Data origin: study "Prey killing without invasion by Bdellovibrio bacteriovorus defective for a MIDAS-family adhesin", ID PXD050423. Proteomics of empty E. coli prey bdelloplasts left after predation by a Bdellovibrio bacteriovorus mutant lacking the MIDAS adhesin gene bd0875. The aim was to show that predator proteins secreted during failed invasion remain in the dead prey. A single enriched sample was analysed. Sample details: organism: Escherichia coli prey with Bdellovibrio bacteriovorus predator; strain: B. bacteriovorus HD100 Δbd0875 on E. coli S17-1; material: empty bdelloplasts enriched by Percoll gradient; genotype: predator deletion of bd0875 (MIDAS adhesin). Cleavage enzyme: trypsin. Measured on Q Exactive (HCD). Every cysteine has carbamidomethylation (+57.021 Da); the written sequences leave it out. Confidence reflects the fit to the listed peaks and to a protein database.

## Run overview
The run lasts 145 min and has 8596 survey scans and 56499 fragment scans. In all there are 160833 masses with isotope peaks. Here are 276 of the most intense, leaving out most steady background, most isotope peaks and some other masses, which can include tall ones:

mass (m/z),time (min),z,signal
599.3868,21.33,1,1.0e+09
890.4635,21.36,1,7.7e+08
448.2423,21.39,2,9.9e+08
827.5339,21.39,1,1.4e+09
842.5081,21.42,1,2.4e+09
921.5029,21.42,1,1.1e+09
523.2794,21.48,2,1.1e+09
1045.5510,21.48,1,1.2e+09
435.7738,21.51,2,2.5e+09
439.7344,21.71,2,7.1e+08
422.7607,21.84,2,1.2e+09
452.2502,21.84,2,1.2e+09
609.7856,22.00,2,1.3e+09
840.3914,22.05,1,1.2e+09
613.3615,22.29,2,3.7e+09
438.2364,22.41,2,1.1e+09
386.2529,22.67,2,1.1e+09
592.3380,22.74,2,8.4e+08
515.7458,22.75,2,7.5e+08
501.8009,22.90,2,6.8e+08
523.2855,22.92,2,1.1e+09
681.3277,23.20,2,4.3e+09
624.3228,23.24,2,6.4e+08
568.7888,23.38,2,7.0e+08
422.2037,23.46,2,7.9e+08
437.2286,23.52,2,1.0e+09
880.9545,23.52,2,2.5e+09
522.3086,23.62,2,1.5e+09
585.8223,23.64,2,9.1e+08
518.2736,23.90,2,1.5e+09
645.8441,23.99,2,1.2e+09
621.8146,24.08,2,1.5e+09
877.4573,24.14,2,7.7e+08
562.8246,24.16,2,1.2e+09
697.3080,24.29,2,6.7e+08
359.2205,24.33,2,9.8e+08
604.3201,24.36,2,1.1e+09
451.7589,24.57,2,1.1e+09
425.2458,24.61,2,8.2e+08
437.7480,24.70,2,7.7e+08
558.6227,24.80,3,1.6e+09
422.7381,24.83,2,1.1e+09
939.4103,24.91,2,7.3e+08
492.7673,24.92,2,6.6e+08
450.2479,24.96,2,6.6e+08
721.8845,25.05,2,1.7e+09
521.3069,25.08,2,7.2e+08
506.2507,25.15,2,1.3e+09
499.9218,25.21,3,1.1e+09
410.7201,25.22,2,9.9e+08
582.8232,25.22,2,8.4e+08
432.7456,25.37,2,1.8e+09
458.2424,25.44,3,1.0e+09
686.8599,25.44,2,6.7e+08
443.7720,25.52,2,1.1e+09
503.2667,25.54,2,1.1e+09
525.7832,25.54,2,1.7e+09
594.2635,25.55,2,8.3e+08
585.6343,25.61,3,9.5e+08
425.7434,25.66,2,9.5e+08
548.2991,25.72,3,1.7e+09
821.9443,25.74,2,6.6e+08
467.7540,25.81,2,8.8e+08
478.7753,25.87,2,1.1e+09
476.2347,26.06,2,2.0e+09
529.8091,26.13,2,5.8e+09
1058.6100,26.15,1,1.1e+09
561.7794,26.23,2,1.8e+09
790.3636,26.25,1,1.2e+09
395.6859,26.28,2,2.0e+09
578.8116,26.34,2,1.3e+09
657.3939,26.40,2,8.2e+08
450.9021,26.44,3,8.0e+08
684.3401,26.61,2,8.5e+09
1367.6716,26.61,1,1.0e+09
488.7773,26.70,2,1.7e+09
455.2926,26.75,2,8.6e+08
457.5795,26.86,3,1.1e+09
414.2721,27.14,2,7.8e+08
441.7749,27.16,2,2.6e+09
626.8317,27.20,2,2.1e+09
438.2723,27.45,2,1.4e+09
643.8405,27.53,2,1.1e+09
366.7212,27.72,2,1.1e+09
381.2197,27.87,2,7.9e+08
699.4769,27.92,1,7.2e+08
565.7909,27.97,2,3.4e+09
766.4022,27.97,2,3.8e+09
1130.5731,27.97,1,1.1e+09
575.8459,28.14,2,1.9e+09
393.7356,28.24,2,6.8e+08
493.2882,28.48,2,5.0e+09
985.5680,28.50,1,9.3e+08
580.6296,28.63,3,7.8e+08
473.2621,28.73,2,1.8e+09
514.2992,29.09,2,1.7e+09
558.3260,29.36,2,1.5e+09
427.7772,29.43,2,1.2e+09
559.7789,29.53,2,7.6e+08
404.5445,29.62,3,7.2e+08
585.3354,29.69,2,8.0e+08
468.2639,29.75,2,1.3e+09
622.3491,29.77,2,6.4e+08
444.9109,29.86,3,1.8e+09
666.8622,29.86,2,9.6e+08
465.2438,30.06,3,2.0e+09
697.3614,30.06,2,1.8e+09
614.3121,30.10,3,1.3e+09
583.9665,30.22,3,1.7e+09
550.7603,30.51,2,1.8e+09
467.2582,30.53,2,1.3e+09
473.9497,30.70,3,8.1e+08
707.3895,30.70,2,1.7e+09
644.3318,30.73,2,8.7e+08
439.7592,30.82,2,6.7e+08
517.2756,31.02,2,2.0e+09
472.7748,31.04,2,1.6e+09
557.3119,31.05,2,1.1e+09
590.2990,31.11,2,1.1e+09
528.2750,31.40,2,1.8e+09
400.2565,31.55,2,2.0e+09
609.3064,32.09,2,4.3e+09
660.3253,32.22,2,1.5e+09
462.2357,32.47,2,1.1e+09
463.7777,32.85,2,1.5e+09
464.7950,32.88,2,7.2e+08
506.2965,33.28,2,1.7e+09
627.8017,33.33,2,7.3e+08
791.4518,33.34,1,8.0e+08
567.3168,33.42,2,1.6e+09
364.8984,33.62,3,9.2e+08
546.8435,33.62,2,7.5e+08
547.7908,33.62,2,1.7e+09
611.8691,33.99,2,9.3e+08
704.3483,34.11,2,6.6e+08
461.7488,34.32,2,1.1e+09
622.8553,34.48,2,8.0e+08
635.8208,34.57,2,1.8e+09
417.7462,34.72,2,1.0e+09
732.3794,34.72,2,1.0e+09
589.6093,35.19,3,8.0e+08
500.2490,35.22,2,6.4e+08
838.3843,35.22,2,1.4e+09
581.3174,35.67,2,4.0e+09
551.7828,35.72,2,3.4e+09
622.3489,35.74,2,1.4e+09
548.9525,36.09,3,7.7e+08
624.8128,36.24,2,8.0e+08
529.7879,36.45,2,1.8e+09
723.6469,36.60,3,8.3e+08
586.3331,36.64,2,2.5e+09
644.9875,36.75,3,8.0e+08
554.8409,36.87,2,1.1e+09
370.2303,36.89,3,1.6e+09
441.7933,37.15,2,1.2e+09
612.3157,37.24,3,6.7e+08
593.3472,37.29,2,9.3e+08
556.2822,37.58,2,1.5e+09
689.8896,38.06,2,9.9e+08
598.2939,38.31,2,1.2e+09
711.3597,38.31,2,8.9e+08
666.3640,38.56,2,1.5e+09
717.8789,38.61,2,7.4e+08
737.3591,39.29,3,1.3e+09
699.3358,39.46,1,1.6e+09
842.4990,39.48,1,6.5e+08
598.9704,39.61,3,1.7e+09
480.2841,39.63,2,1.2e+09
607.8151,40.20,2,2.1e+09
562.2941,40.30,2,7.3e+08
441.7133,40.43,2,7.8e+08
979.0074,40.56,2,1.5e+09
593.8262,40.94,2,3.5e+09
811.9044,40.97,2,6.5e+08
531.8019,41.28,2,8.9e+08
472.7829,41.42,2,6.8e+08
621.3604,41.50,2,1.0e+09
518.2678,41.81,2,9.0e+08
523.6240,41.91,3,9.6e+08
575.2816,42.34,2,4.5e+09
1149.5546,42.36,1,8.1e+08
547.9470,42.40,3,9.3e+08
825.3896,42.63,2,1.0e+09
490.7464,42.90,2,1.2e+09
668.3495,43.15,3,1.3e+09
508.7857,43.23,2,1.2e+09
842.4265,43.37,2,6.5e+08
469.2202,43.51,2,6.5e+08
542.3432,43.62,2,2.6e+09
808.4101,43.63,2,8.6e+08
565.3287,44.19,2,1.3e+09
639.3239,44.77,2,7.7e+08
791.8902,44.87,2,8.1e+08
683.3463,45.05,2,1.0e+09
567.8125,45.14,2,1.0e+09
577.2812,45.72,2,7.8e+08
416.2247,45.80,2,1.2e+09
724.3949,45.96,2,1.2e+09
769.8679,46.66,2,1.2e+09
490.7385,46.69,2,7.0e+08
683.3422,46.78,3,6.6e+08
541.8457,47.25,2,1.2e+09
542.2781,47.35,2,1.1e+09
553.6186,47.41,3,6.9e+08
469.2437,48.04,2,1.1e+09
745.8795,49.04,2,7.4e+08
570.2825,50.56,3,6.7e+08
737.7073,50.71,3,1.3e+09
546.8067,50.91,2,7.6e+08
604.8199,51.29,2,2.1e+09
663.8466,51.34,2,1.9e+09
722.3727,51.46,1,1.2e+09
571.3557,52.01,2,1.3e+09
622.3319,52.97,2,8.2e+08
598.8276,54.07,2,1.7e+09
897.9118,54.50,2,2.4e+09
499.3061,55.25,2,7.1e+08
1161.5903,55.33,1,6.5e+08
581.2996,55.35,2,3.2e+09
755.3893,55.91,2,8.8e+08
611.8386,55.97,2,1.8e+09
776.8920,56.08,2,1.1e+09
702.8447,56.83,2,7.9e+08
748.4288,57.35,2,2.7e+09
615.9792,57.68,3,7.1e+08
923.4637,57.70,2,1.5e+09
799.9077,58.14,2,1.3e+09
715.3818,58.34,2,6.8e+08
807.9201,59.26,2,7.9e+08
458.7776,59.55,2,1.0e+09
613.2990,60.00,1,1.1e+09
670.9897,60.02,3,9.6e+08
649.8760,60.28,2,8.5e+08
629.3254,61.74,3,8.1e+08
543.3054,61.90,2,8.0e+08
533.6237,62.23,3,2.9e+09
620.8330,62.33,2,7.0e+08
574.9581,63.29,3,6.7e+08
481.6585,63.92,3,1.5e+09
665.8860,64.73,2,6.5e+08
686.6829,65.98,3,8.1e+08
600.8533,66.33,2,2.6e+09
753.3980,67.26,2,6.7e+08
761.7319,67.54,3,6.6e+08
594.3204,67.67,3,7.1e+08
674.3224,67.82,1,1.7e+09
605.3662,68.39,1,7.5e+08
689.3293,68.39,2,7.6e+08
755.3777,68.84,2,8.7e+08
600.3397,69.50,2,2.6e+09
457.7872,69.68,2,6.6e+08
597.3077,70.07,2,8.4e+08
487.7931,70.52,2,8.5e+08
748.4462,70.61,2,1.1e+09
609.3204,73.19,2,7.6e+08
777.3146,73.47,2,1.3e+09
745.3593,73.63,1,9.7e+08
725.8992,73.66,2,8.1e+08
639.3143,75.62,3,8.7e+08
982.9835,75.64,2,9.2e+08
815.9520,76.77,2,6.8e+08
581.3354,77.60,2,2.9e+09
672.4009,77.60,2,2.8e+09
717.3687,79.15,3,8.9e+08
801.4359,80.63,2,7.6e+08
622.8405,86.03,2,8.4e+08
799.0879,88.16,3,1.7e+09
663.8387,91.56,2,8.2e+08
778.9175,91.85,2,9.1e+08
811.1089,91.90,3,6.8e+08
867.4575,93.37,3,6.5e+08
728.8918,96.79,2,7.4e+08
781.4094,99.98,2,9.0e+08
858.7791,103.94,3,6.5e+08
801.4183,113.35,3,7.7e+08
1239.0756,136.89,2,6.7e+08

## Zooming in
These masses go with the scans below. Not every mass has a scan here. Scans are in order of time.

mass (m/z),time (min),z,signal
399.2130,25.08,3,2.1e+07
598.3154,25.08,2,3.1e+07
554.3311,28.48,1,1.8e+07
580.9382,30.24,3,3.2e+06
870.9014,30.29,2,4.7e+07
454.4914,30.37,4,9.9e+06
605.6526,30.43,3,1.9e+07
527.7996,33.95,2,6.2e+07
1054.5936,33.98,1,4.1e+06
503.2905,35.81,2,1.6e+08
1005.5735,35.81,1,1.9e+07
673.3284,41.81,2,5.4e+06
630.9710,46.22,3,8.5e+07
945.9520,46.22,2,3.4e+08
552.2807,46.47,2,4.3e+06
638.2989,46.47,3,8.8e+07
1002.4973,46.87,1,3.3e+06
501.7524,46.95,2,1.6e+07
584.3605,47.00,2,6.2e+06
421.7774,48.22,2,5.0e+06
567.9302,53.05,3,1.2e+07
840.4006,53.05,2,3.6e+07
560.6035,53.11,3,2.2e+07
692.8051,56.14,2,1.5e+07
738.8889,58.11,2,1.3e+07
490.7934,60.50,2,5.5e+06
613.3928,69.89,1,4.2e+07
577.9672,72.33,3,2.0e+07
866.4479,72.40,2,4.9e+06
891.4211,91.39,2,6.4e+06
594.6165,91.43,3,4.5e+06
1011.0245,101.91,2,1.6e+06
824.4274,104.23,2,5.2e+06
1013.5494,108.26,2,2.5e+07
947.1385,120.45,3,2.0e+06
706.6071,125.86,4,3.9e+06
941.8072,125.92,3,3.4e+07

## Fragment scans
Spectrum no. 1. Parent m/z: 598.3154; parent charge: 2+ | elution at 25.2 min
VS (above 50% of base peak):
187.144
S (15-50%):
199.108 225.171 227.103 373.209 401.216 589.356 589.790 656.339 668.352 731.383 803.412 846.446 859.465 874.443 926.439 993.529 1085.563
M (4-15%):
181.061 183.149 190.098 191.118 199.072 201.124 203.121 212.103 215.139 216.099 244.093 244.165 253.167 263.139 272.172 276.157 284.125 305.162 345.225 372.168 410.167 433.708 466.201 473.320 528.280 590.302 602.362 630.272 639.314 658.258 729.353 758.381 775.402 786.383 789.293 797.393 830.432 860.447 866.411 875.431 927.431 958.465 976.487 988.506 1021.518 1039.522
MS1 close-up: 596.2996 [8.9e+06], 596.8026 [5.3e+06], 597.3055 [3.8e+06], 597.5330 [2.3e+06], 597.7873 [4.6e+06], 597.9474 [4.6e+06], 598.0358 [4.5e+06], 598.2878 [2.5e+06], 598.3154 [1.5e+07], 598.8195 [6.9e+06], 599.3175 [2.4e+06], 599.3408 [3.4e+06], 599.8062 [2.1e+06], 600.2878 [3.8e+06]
First choice: RLEEAGFAFR, almost certain
Fragment ions: 253.167: b2-17, 305.162: y2-17, 528.280: b4, 639.314: b6-17, 656.339: b6, 668.352: y6, 786.383: b7-17, 797.393: y7, 803.412: b7, 846.446: a8, 874.443: b8, 926.439: y8, 1021.518: b9, 1039.522: y9

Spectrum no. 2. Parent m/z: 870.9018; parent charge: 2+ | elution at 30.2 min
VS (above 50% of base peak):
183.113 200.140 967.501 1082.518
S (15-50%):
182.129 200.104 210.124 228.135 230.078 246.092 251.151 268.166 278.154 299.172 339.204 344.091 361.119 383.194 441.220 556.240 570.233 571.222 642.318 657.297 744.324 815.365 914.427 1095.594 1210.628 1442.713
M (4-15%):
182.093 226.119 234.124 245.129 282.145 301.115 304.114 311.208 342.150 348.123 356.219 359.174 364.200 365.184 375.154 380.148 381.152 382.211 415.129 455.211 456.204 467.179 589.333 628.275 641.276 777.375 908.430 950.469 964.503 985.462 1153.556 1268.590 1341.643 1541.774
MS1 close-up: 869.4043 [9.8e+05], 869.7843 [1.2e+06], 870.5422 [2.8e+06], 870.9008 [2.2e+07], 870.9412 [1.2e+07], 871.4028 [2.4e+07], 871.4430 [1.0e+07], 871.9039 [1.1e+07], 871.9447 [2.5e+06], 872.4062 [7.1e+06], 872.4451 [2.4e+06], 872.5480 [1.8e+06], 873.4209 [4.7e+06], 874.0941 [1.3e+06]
First choice: QVMNDAPAVASTDYMK, almost certain
Fragment ions: 200.140: a2, 210.124: b2-18, 228.135: b2, 230.078: internal ND, 246.092: internal MN, 268.166: internal PAV, 278.154: y2, 301.115: internal NDA, 304.114: internal STD, 339.204: internal APAV, 342.150: b3-17, 359.174: b3, 361.119: internal MND, 375.154: internal ASTD, 380.148: internal TDY, 441.220: y3, 455.211: b4-18, 467.179: internal STDY, 556.240: y4, 570.233: b5-18, 571.222: b5-17, 641.276: b6-18, 657.297: y5, 744.324: y6, 815.365: y7, 908.430: b9-18, 914.427: y8, 985.462: y9, 1082.518: y10, 1153.556: y11, 1268.590: y12

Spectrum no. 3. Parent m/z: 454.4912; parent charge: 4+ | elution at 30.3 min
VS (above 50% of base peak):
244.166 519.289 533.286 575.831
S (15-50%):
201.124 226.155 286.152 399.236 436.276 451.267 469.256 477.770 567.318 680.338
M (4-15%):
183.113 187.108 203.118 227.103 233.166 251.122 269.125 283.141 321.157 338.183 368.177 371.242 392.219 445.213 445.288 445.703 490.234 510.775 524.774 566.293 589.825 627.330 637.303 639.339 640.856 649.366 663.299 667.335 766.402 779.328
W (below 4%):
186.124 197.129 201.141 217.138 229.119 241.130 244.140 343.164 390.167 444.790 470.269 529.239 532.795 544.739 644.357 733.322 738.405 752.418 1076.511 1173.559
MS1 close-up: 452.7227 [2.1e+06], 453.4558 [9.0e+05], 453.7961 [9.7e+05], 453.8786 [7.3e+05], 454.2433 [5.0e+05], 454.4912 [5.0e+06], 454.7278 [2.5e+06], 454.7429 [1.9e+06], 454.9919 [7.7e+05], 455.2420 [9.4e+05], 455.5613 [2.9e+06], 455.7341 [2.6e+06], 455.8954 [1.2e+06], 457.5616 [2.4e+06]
First choice: REIPMRPGQLFMDPK, almost certain
Fragment ions: 226.155: y2-18, 244.166: y2, 269.125: b2-17, 283.141: internal PGQ, 286.152: b2, 371.242: a3, 392.219: b6^2, 399.236: b3, 469.256: b8^2, 490.234: y4, 524.774: b9-17^2, 533.286: b9^2, 589.825: b10^2, 627.330: b5, 637.303: y5, 667.335: internal PMRPGQ, 766.402: b6-17

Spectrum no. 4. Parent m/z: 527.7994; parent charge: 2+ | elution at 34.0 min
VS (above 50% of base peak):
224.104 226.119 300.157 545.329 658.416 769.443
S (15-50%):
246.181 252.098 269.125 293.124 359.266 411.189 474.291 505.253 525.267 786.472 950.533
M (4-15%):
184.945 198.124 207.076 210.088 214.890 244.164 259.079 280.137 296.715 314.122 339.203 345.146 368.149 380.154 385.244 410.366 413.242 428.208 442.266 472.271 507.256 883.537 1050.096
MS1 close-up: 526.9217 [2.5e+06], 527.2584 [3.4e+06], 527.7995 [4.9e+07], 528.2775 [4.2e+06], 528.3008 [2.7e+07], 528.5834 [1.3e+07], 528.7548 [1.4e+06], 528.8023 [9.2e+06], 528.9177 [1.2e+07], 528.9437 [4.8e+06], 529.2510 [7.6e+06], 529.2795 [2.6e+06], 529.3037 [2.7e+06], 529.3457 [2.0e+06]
First choice: NGPQLADLVK, almost certain
Fragment ions: 198.124: internal PQ-28, 226.119: internal PQ, 246.181: y2, 252.098: b3-17, 269.125: b3, 300.157: internal LAD, 339.203: internal PQL, 359.266: y3, 380.154: b4-17, 413.242: internal LADL, 442.266: y8^2, 474.291: y4, 525.267: internal PQLAD, 545.329: y5, 658.416: y6, 769.443: y7-17, 786.472: y7, 883.537: y8

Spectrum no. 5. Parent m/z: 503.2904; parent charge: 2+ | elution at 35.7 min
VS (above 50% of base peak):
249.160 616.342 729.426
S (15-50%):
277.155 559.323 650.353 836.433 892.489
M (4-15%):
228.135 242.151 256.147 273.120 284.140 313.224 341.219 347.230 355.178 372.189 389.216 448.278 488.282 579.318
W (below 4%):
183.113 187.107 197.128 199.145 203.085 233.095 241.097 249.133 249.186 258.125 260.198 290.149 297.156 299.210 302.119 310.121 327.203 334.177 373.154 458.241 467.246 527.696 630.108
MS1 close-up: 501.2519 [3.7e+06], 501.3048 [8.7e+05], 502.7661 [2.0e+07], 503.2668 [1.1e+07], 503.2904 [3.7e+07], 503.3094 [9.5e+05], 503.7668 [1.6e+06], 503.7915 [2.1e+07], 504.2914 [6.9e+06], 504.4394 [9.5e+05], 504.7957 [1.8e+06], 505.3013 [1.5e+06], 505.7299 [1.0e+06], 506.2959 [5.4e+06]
First choice: LYLGAVVDR, almost certain
Fragment ions: 199.145: internal VV, 228.135: internal GAV, 242.151: internal LGA, 249.160: a2, 273.120: y2-17, 277.155: b2, 290.149: y2, 327.203: internal GAVV, 334.177: internal YLG, 341.219: internal LGAV, 372.189: y3-17, 389.216: y3, 488.282: y4, 559.323: y5, 616.342: y6, 729.426: y7, 892.489: y8

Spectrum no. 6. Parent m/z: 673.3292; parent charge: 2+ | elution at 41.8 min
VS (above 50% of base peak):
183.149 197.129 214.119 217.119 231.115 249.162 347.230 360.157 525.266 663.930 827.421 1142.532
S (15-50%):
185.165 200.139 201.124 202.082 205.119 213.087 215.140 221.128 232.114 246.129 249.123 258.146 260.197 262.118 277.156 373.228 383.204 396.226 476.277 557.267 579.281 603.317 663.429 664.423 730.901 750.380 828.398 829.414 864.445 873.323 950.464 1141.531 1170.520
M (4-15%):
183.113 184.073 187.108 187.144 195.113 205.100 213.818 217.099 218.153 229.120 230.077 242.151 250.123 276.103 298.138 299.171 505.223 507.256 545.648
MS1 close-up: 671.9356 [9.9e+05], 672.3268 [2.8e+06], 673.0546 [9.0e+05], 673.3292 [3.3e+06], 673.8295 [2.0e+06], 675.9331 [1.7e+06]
First choice: KLMTEFNYNSV, more likely than not
Fragment ions: 187.108: y2-18, 205.119: y2, 373.228: b3, 603.317: b5, 750.380: b6, 864.445: b7, 1141.531: b9

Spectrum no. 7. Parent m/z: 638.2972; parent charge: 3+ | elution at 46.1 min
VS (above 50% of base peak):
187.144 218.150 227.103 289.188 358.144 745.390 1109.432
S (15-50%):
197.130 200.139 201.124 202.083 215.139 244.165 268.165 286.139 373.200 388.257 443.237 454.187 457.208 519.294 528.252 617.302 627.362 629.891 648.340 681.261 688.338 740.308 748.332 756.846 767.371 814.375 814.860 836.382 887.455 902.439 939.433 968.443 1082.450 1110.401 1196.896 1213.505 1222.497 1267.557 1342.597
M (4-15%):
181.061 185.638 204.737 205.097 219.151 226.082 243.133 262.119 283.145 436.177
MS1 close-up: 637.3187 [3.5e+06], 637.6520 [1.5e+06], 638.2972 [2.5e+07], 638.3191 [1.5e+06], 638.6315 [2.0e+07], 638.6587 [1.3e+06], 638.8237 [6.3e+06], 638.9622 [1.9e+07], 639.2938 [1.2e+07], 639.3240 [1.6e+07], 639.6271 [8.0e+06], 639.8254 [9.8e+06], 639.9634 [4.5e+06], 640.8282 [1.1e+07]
First choice: ATIDGLENMNSPEMVAAK and a sodium ion in place of a proton (+21.982 Da), position not fixed by the fragments, highly likely
Fragment ions: 200.139: y2-18, 201.124: y2-17, 218.150: y2, 268.165: b3-18, 286.139: internal IDG, 289.188: y3, 358.144: internal PEM, 373.200: y7^2, 388.257: y4, 519.294: y5, 528.252: internal PEMVA, 648.340: y6, 745.390: y7, 748.332: y14-17^2, 756.846: y14^2, 836.382: b8

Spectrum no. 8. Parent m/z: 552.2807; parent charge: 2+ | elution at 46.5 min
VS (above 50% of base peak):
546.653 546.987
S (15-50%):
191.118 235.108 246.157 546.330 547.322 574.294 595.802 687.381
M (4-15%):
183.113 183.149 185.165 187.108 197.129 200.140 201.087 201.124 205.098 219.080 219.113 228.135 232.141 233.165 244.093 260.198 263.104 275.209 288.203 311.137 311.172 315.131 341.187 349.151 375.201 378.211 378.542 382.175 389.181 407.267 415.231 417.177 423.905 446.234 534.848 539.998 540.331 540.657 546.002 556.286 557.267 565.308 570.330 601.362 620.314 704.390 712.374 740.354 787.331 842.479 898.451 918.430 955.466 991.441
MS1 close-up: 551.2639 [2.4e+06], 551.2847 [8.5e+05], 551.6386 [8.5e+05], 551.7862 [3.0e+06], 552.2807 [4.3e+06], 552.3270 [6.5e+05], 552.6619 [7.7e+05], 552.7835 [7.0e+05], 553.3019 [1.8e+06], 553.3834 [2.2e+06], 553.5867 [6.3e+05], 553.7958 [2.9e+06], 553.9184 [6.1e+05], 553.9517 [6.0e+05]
First choice: [-17.0265]-QSAFLQAEAR, almost certain
Fragment ions: 246.157: y2, 375.201: y3, 389.181: a4, 417.177: b4, 446.234: y4, 556.286: y5-18, 557.267: y5-17, 574.294: y5, 687.381: y6

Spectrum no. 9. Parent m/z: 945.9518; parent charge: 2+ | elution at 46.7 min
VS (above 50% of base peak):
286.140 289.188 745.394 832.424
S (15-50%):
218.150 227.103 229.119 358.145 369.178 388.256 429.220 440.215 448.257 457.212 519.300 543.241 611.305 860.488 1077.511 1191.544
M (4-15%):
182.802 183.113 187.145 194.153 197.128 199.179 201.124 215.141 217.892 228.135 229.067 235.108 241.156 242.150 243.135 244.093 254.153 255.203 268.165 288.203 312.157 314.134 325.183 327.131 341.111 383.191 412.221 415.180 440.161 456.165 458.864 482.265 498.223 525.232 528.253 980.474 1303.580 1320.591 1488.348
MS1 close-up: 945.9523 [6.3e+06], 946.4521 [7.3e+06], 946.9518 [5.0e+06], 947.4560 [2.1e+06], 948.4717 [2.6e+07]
Relative to scan 7, this peptide measures about 21.98 Da lighter. The peaks in common include that scan's y2, y3, y4, y5 and y7.
First choice: ATIDGLENMNSPEMVAAK, almost certain
Fragment ions: 187.145: internal TI-28, 197.128: internal TI-18, 201.124: y2-17, 215.141: internal TI, 218.150: y2, 227.103: internal PE, 229.119: internal ID, 242.150: internal VAA, 243.135: internal LE, 244.093: internal EN, 268.165: b3-18, 286.140: internal IDG, 289.188: y3, 314.134: internal SPE, 358.145: internal PEM, 383.191: b4-18, 388.256: y4, 415.180: internal DGLE, 440.215: b5-18, 457.212: internal PEMV, 519.300: y5, 745.394: y7, 832.424: y8, 1077.511: y10, 1191.544: y11, 1303.580: y12-17, 1320.591: y12

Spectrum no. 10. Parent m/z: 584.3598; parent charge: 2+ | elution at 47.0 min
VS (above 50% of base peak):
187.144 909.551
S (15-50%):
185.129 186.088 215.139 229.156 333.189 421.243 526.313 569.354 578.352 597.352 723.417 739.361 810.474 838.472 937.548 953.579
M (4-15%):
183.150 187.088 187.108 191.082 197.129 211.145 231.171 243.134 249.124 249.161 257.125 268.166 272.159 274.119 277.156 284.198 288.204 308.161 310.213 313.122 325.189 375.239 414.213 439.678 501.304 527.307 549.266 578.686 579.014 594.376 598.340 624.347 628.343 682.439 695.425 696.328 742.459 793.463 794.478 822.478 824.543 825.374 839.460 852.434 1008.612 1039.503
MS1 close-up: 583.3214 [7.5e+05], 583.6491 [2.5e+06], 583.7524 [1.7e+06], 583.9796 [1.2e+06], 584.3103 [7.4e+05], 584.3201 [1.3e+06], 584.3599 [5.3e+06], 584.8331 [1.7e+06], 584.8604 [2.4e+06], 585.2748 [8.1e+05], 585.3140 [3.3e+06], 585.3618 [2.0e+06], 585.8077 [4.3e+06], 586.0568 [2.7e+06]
First choice: TIEQRPLVVL, almost certain
Fragment ions: 187.144: a2, 197.129: b2-18, 215.139: b2, 231.171: y2, 310.213: internal PLV, 414.213: internal EQR, 628.343: b5, 824.543: y7, 838.472: b7, 909.551: a8, 937.548: b8, 953.579: y8

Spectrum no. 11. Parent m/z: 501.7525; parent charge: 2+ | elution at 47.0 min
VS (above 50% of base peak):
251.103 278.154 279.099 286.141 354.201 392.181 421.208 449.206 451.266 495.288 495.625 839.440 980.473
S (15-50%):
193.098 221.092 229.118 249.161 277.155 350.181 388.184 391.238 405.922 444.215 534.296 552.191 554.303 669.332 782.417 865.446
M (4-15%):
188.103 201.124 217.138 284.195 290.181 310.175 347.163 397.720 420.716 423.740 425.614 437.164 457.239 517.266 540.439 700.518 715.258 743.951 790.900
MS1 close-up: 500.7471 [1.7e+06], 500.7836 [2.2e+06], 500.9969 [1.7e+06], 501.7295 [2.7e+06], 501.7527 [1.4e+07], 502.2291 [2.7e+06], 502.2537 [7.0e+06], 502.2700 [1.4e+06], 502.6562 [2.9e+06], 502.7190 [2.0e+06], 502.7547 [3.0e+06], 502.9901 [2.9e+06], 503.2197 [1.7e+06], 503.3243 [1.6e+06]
First choice: YGIDYLMK, almost certain
Fragment ions: 193.098: a2, 221.092: b2, 278.154: y2, 286.141: internal GID, 391.238: y3, 392.181: internal IDY, 421.208: a4, 449.206: b4, 554.303: y4, 669.332: y5, 782.417: y6, 839.440: y7

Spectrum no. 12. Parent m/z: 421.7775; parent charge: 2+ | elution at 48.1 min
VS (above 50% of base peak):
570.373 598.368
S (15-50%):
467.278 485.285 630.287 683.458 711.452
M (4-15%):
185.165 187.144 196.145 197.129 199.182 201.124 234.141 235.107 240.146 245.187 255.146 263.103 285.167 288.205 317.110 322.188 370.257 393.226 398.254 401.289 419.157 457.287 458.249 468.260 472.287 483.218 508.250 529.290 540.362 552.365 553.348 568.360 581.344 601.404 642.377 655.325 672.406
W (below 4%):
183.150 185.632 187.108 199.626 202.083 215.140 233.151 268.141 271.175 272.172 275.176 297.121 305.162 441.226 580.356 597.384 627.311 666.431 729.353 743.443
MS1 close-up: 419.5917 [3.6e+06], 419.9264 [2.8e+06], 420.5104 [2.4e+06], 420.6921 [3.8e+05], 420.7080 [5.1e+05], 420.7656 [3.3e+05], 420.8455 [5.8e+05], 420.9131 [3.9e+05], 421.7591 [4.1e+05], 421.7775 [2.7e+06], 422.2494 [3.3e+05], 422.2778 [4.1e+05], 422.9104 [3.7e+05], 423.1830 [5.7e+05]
First choice: LQISRLI, about even; IQISRLI, about even
Fragment ions under the best match: 245.187: y2, 401.289: y3, 485.285: internal QISR, 570.373: a5, 580.356: b5-18, 581.344: b5-17, 598.368: b5, 601.404: y5, 683.458: a6, 711.452: b6

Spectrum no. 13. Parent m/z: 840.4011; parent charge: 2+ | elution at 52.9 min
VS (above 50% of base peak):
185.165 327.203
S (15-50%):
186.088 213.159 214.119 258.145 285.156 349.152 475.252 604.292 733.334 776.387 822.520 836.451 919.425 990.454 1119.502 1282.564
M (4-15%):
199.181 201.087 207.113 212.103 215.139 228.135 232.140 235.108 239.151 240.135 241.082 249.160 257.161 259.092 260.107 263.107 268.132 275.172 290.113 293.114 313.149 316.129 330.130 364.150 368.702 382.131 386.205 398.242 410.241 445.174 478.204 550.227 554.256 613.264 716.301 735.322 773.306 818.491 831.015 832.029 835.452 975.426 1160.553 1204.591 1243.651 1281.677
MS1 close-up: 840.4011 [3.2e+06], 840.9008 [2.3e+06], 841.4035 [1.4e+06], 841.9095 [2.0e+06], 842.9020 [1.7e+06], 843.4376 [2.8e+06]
First choice: IVNAYEAWEEAEQK, almost certain
Fragment ions: 185.165: a2, 186.088: internal NA, 201.087: internal EA, 207.113: internal AY-28, 213.159: b2, 214.119: internal VN, 235.108: internal AY, 241.082: internal EE-18, 257.161: y2-18, 258.145: y2-17, 259.092: internal EE, 275.172: y2, 285.156: internal VNA, 293.114: internal YE, 316.129: internal WE, 327.203: b3, 330.130: internal EEA, 349.152: internal NAY, 364.150: internal AYE, 386.205: y3-18, 398.242: b4, 445.174: internal WEE, 475.252: y4, 550.227: internal YEAW, 604.292: y5, 716.301: y6-17, 733.334: y6, 919.425: y7, 990.454: y8, 1119.502: y9, 1282.564: y10

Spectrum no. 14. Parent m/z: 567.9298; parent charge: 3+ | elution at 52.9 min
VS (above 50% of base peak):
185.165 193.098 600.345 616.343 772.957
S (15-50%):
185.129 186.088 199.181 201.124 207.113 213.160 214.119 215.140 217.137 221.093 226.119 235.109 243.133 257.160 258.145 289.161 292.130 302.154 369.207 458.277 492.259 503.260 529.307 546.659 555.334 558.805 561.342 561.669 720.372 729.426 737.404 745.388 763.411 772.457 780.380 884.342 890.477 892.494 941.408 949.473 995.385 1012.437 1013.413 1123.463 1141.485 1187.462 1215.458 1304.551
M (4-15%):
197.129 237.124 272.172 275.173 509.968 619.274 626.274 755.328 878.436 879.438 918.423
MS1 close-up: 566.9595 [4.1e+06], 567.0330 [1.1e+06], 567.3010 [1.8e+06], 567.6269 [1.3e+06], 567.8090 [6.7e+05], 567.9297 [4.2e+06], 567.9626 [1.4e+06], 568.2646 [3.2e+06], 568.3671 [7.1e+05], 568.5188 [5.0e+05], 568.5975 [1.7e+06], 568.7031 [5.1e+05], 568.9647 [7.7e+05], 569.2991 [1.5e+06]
Relative to scan 13, this peptide measures about 21.98 Da heavier. Recurring here: that scan's b2 and y2. Shifted by that mass: scan 13's y5 to 626.274, y6 to 755.328, y7 to 941.408, y8 to 1012.437, y9 to 1141.485.
First choice: IVNAYEAWEEAEQK + a sodium ion in place of a proton (+21.982 Da) (site open), highly likely
Fragment ions: 185.165: a2, 213.160: b2, 257.160: y2-18, 258.145: y2-17, 275.173: y2, 626.274: y5, 755.328: y6, 941.408: y7, 1012.437: y8, 1123.463: y9-18, 1141.485: y9, 1304.551: y10

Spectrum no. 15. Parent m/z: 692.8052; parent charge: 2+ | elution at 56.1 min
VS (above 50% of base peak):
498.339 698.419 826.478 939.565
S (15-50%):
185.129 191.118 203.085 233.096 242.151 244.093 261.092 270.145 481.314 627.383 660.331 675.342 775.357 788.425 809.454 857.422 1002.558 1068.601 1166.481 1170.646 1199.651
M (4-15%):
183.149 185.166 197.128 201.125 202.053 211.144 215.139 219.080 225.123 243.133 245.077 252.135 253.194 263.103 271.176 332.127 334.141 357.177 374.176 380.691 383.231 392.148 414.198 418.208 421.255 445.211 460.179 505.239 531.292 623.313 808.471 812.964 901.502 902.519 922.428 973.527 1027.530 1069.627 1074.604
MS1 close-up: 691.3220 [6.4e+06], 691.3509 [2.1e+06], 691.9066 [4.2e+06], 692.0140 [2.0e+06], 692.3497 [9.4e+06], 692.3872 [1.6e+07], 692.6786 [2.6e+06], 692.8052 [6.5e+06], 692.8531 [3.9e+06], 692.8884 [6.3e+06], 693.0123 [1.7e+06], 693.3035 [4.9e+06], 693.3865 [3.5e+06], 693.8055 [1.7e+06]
First choice: AFDEFDELAGDR, highly likely
Fragment ions: 191.118: a2, 334.141: b3, 418.208: y4, 531.292: y5, 660.331: y6, 775.357: y7, 922.428: y8, 1166.481: y10

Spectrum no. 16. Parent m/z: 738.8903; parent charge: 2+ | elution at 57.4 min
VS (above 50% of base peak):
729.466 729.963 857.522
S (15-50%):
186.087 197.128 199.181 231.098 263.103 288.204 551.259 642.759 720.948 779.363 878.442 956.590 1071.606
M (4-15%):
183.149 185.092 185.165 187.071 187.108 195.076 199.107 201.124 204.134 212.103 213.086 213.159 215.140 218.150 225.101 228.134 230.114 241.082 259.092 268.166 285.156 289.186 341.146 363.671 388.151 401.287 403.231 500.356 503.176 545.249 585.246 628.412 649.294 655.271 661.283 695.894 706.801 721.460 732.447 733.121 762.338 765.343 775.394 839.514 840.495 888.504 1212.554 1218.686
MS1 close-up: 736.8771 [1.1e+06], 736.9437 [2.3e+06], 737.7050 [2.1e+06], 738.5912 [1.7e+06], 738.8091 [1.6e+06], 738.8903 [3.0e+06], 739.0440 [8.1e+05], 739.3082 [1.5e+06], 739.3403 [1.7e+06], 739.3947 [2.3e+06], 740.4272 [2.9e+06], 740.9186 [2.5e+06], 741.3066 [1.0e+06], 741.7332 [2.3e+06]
First choice: EEFDVQTQVLLR, almost certain
Fragment ions: 231.098: a2, 241.082: b2-18, 259.092: b2, 288.204: y2, 388.151: b3-18, 401.287: y3, 500.356: y4, 503.176: b4-18, 628.412: y5, 729.466: y6, 839.514: y7-18, 840.495: y7-17, 857.522: y7, 956.590: y8, 1218.686: y10

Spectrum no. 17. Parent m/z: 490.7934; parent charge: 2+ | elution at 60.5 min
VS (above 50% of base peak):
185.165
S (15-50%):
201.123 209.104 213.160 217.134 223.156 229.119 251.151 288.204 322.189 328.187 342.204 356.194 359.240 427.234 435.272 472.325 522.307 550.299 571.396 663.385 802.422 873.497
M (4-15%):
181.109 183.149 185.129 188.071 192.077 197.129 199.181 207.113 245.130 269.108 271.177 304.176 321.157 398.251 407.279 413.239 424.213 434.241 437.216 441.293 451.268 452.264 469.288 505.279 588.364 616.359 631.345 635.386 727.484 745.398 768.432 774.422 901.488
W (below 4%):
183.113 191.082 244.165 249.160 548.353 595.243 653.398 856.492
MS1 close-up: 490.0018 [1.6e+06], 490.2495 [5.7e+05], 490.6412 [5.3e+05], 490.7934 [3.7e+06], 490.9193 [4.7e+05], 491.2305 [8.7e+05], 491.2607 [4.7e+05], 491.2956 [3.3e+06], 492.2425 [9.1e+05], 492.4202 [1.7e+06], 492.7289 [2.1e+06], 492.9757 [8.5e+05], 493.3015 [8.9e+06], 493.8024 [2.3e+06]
First choice: VLDLIAHIS, highly likely
Fragment ions: 185.165: a2, 201.123: y2-18, 213.160: b2, 322.189: internal IAH, 328.187: b3, 342.204: internal LDL, 356.194: y3, 413.239: internal DLIA, 427.234: y4, 435.272: internal LIAH, 522.307: y5-18, 635.386: y6-18, 653.398: y6, 768.432: y7

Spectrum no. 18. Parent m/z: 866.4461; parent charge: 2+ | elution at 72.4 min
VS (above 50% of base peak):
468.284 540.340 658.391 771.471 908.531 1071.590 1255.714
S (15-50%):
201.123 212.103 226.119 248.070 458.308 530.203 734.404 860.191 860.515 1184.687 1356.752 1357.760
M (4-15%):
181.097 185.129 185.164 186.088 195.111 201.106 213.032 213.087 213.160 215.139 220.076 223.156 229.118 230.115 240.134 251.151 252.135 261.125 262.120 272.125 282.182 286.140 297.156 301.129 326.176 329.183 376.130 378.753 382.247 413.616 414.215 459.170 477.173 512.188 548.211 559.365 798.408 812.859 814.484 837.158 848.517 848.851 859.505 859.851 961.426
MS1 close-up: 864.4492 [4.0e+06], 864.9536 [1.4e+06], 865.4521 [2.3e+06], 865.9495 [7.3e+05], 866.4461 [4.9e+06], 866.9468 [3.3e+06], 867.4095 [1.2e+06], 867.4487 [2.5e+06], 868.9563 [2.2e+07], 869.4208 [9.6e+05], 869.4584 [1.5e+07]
First choice: SCQTALYHIAEALVR, almost certain
Fragment ions: 185.129: internal AL, 185.164: internal LV-28, 212.103: internal QT-18, 213.160: internal LV, 220.076: a2, 223.156: internal HI-28, 230.115: internal QT, 248.070: b2, 251.151: internal HI, 272.125: internal AEA, 301.129: internal YH, 376.130: b3, 414.215: internal LYH, 458.308: y4, 459.170: b4-18, 477.173: b4, 530.203: b5-18, 548.211: b5, 658.391: y6, 734.404: y13-17^2, 771.471: y7, 908.531: y8, 961.426: b8, 1071.590: y9, 1184.687: y10, 1255.714: y11, 1356.752: y12, 1357.760: y12 M+1

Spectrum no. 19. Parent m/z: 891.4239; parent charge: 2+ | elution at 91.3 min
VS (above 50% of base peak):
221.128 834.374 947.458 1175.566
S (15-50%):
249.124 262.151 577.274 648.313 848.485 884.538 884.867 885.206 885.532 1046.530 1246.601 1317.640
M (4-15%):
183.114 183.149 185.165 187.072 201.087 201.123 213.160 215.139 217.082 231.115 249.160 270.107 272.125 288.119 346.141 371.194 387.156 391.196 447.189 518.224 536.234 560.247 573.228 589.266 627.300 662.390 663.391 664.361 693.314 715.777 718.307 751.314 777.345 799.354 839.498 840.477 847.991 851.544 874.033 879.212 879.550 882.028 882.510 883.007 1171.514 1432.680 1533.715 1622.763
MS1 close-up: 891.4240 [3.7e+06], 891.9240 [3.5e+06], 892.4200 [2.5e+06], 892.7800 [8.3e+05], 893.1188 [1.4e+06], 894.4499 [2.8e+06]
First choice: TFTDAAEVIGEAWESR, almost certain
Fragment ions: 185.165: internal VI-28, 187.072: internal DA, 201.087: internal AE, 213.160: internal VI, 217.082: internal TD, 221.128: a2, 231.115: b2-18, 249.124: b2, 262.151: y2, 270.107: internal TDA-18, 272.125: internal AAE, 288.119: internal TDA, 371.194: internal AAEV, 391.196: y3, 447.189: b4-18, 518.224: b5-18, 536.234: b5, 560.247: y4-17, 577.274: y4, 589.266: b6-18, 648.313: y5, 718.307: b7-18, 777.345: y6, 834.374: y7, 947.458: y8, 1046.530: y9, 1175.566: y10, 1246.601: y11, 1317.640: y12, 1432.680: y13, 1533.715: y14

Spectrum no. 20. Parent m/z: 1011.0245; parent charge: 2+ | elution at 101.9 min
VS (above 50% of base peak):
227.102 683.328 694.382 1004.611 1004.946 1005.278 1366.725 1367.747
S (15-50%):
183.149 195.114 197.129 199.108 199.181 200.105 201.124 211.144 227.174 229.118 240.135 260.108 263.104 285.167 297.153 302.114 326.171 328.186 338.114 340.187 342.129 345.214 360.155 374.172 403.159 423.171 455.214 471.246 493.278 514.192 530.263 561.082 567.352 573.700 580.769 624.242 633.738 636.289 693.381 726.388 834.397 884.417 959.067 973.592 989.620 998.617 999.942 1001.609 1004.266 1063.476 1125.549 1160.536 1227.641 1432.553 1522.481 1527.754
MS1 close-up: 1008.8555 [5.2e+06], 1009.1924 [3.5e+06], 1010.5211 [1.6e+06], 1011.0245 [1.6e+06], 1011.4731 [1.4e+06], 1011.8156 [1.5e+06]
First choice: QRWPDVLLQFEDFAQK via the M+1 peak, less likely
Fragment ions: 285.167: b2, 471.246: b3, 493.278: y4, 683.328: b5, 884.417: y7, 1125.549: y9, 1527.754: b12

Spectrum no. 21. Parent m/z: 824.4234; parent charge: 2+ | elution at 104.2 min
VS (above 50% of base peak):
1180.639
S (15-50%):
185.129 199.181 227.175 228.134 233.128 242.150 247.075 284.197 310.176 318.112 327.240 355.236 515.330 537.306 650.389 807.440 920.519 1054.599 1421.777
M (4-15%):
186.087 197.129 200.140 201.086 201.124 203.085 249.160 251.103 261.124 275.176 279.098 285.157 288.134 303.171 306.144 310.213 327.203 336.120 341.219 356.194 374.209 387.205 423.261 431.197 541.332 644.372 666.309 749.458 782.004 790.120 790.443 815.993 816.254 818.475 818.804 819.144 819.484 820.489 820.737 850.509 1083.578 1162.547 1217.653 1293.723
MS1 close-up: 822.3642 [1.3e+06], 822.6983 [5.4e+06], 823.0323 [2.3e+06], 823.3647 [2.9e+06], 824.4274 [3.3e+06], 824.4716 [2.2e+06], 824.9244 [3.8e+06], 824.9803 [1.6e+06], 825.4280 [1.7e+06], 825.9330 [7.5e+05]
First choice: LAMDYGFTVLNLYK, highly likely
Fragment ions: 185.129: b2, 310.176: y2, 423.261: y3, 431.197: b4, 537.306: y4, 650.389: y5, 749.458: y6, 850.509: y7, 1054.599: y9, 1217.653: y10

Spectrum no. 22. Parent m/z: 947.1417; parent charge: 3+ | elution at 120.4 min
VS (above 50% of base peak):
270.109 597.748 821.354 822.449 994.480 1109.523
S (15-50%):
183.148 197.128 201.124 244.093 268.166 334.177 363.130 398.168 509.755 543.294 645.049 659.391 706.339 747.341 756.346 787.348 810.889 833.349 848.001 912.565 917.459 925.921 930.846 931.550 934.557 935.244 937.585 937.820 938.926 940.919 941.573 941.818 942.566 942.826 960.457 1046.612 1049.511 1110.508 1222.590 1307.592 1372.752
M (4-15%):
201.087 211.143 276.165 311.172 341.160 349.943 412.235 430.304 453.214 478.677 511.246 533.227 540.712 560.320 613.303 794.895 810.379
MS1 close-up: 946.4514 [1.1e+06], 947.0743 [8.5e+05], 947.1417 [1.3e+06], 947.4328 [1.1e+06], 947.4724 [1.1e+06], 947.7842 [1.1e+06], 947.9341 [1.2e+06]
First choice: PGWVEHDPM[+15.9949]EIWATQSSTLVEVLAK, highly likely
Fragment ions: 201.124: y2-17, 341.160: b3, 430.304: y4, 533.227: b9^2, 597.748: b10^2, 706.339: b6, 747.341: b12^2, 821.354: b7, 940.919: b16^2, 941.573: y9-18, 942.566: y9-17, 1046.612: y10, 1307.592: b11

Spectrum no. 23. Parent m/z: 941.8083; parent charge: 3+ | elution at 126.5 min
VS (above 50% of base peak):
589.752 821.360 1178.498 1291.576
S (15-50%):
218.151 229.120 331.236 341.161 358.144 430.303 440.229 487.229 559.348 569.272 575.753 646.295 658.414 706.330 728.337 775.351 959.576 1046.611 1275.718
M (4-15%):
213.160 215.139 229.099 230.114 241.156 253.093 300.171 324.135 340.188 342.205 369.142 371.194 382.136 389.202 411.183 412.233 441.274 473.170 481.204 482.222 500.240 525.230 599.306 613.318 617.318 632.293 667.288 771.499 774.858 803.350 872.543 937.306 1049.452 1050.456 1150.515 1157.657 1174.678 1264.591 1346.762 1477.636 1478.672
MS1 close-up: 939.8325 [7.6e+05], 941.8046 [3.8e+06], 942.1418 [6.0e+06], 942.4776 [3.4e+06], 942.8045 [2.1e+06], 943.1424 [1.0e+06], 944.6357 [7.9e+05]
Against scan 22, the neutral mass is about 16.00 Da lighter. The peaks in common include that scan's b3, b6, b7, y4 and y10. Shifted by that mass, divided by the ion's charge: that scan's b9^2 to 525.230, b10^2 to 589.752, b11 to 1291.576.
First choice: PGWVEHDPMEIWATQSSTLVEVLAK, almost certain
Fragment ions: 213.160: internal LV, 215.139: internal TL, 218.151: y2, 229.099: internal PM, 229.120: internal VE, 230.114: internal TQ, 253.093: internal HD, 300.171: internal IW, 331.236: y3, 341.161: b3, 342.205: internal LVE, 358.144: internal PME, 382.136: internal EHD, 389.202: internal SSTL, 411.183: b7^2, 412.233: a4, 430.303: y4, 440.229: b4, 441.274: internal LVEV, 473.170: internal DPME, 481.204: internal VEHD, 487.229: internal WATQ, 525.230: b9^2, 559.348: y5, 569.272: b5, 589.752: b10^2, 646.295: b11^2, 658.414: y6, 706.330: b6, 771.499: y7, 774.858: b13^2, 803.350: b7-18, 821.360: b7, 872.543: y8, 959.576: y9, 1046.611: y10, 1049.452: b9, 1050.456: b9 M+1, 1157.657: y11-17, 1174.678: y11, 1178.498: b10, 1275.718: y12, 1291.576: b11, 1346.762: y13

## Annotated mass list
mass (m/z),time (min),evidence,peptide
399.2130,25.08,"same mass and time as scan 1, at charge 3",RLEEAGFAFR
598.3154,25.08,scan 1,RLEEAGFAFR
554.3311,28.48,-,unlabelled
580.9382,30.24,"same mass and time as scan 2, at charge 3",QVMNDAPAVASTDYMK
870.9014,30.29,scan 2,QVMNDAPAVASTDYMK
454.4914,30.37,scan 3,REIPMRPGQLFMDPK
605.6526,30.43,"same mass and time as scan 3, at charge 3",REIPMRPGQLFMDPK
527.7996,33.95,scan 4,NGPQLADLVK
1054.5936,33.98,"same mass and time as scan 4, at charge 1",NGPQLADLVK
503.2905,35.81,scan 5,LYLGAVVDR
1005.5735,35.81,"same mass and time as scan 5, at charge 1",LYLGAVVDR
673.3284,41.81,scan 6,KLMTEFNYNSV (uncertain)
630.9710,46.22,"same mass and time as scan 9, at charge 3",ATIDGLENMNSPEMVAAK
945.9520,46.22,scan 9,ATIDGLENMNSPEMVAAK
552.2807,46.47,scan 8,[-17.0265]-QSAFLQAEAR
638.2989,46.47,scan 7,ATIDGLENMNSPEMVAAK + a sodium ion in place of a proton (+21.982 Da) (site open)
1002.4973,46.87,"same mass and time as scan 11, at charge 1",YGIDYLMK
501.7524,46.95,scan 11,YGIDYLMK
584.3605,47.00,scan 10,TIEQRPLVVL
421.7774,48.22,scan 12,LQISRLI (I or L uncertain)
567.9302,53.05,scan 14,"IVNAYEAWEEAEQK plus a sodium ion in place of a proton (+21.982 Da), site not determined"
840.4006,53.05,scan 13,IVNAYEAWEEAEQK
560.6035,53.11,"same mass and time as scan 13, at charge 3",IVNAYEAWEEAEQK
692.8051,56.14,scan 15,AFDEFDELAGDR
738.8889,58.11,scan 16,EEFDVQTQVLLR
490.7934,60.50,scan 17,VLDLIAHIS
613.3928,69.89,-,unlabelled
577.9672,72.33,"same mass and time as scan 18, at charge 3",SCQTALYHIAEALVR
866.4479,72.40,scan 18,SCQTALYHIAEALVR
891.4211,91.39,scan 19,TFTDAAEVIGEAWESR
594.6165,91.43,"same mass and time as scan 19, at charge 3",TFTDAAEVIGEAWESR
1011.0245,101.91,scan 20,QRWPDVLLQFEDFAQK via the M+1 peak (only a guess)
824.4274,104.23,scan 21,LAMDYGFTVLNLYK
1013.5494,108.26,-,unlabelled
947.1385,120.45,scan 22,PGWVEHDPM[+15.9949]EIWATQSSTLVEVLAK
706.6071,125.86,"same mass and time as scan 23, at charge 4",PGWVEHDPMEIWATQSSTLVEVLAK
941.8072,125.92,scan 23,PGWVEHDPMEIWATQSSTLVEVLAK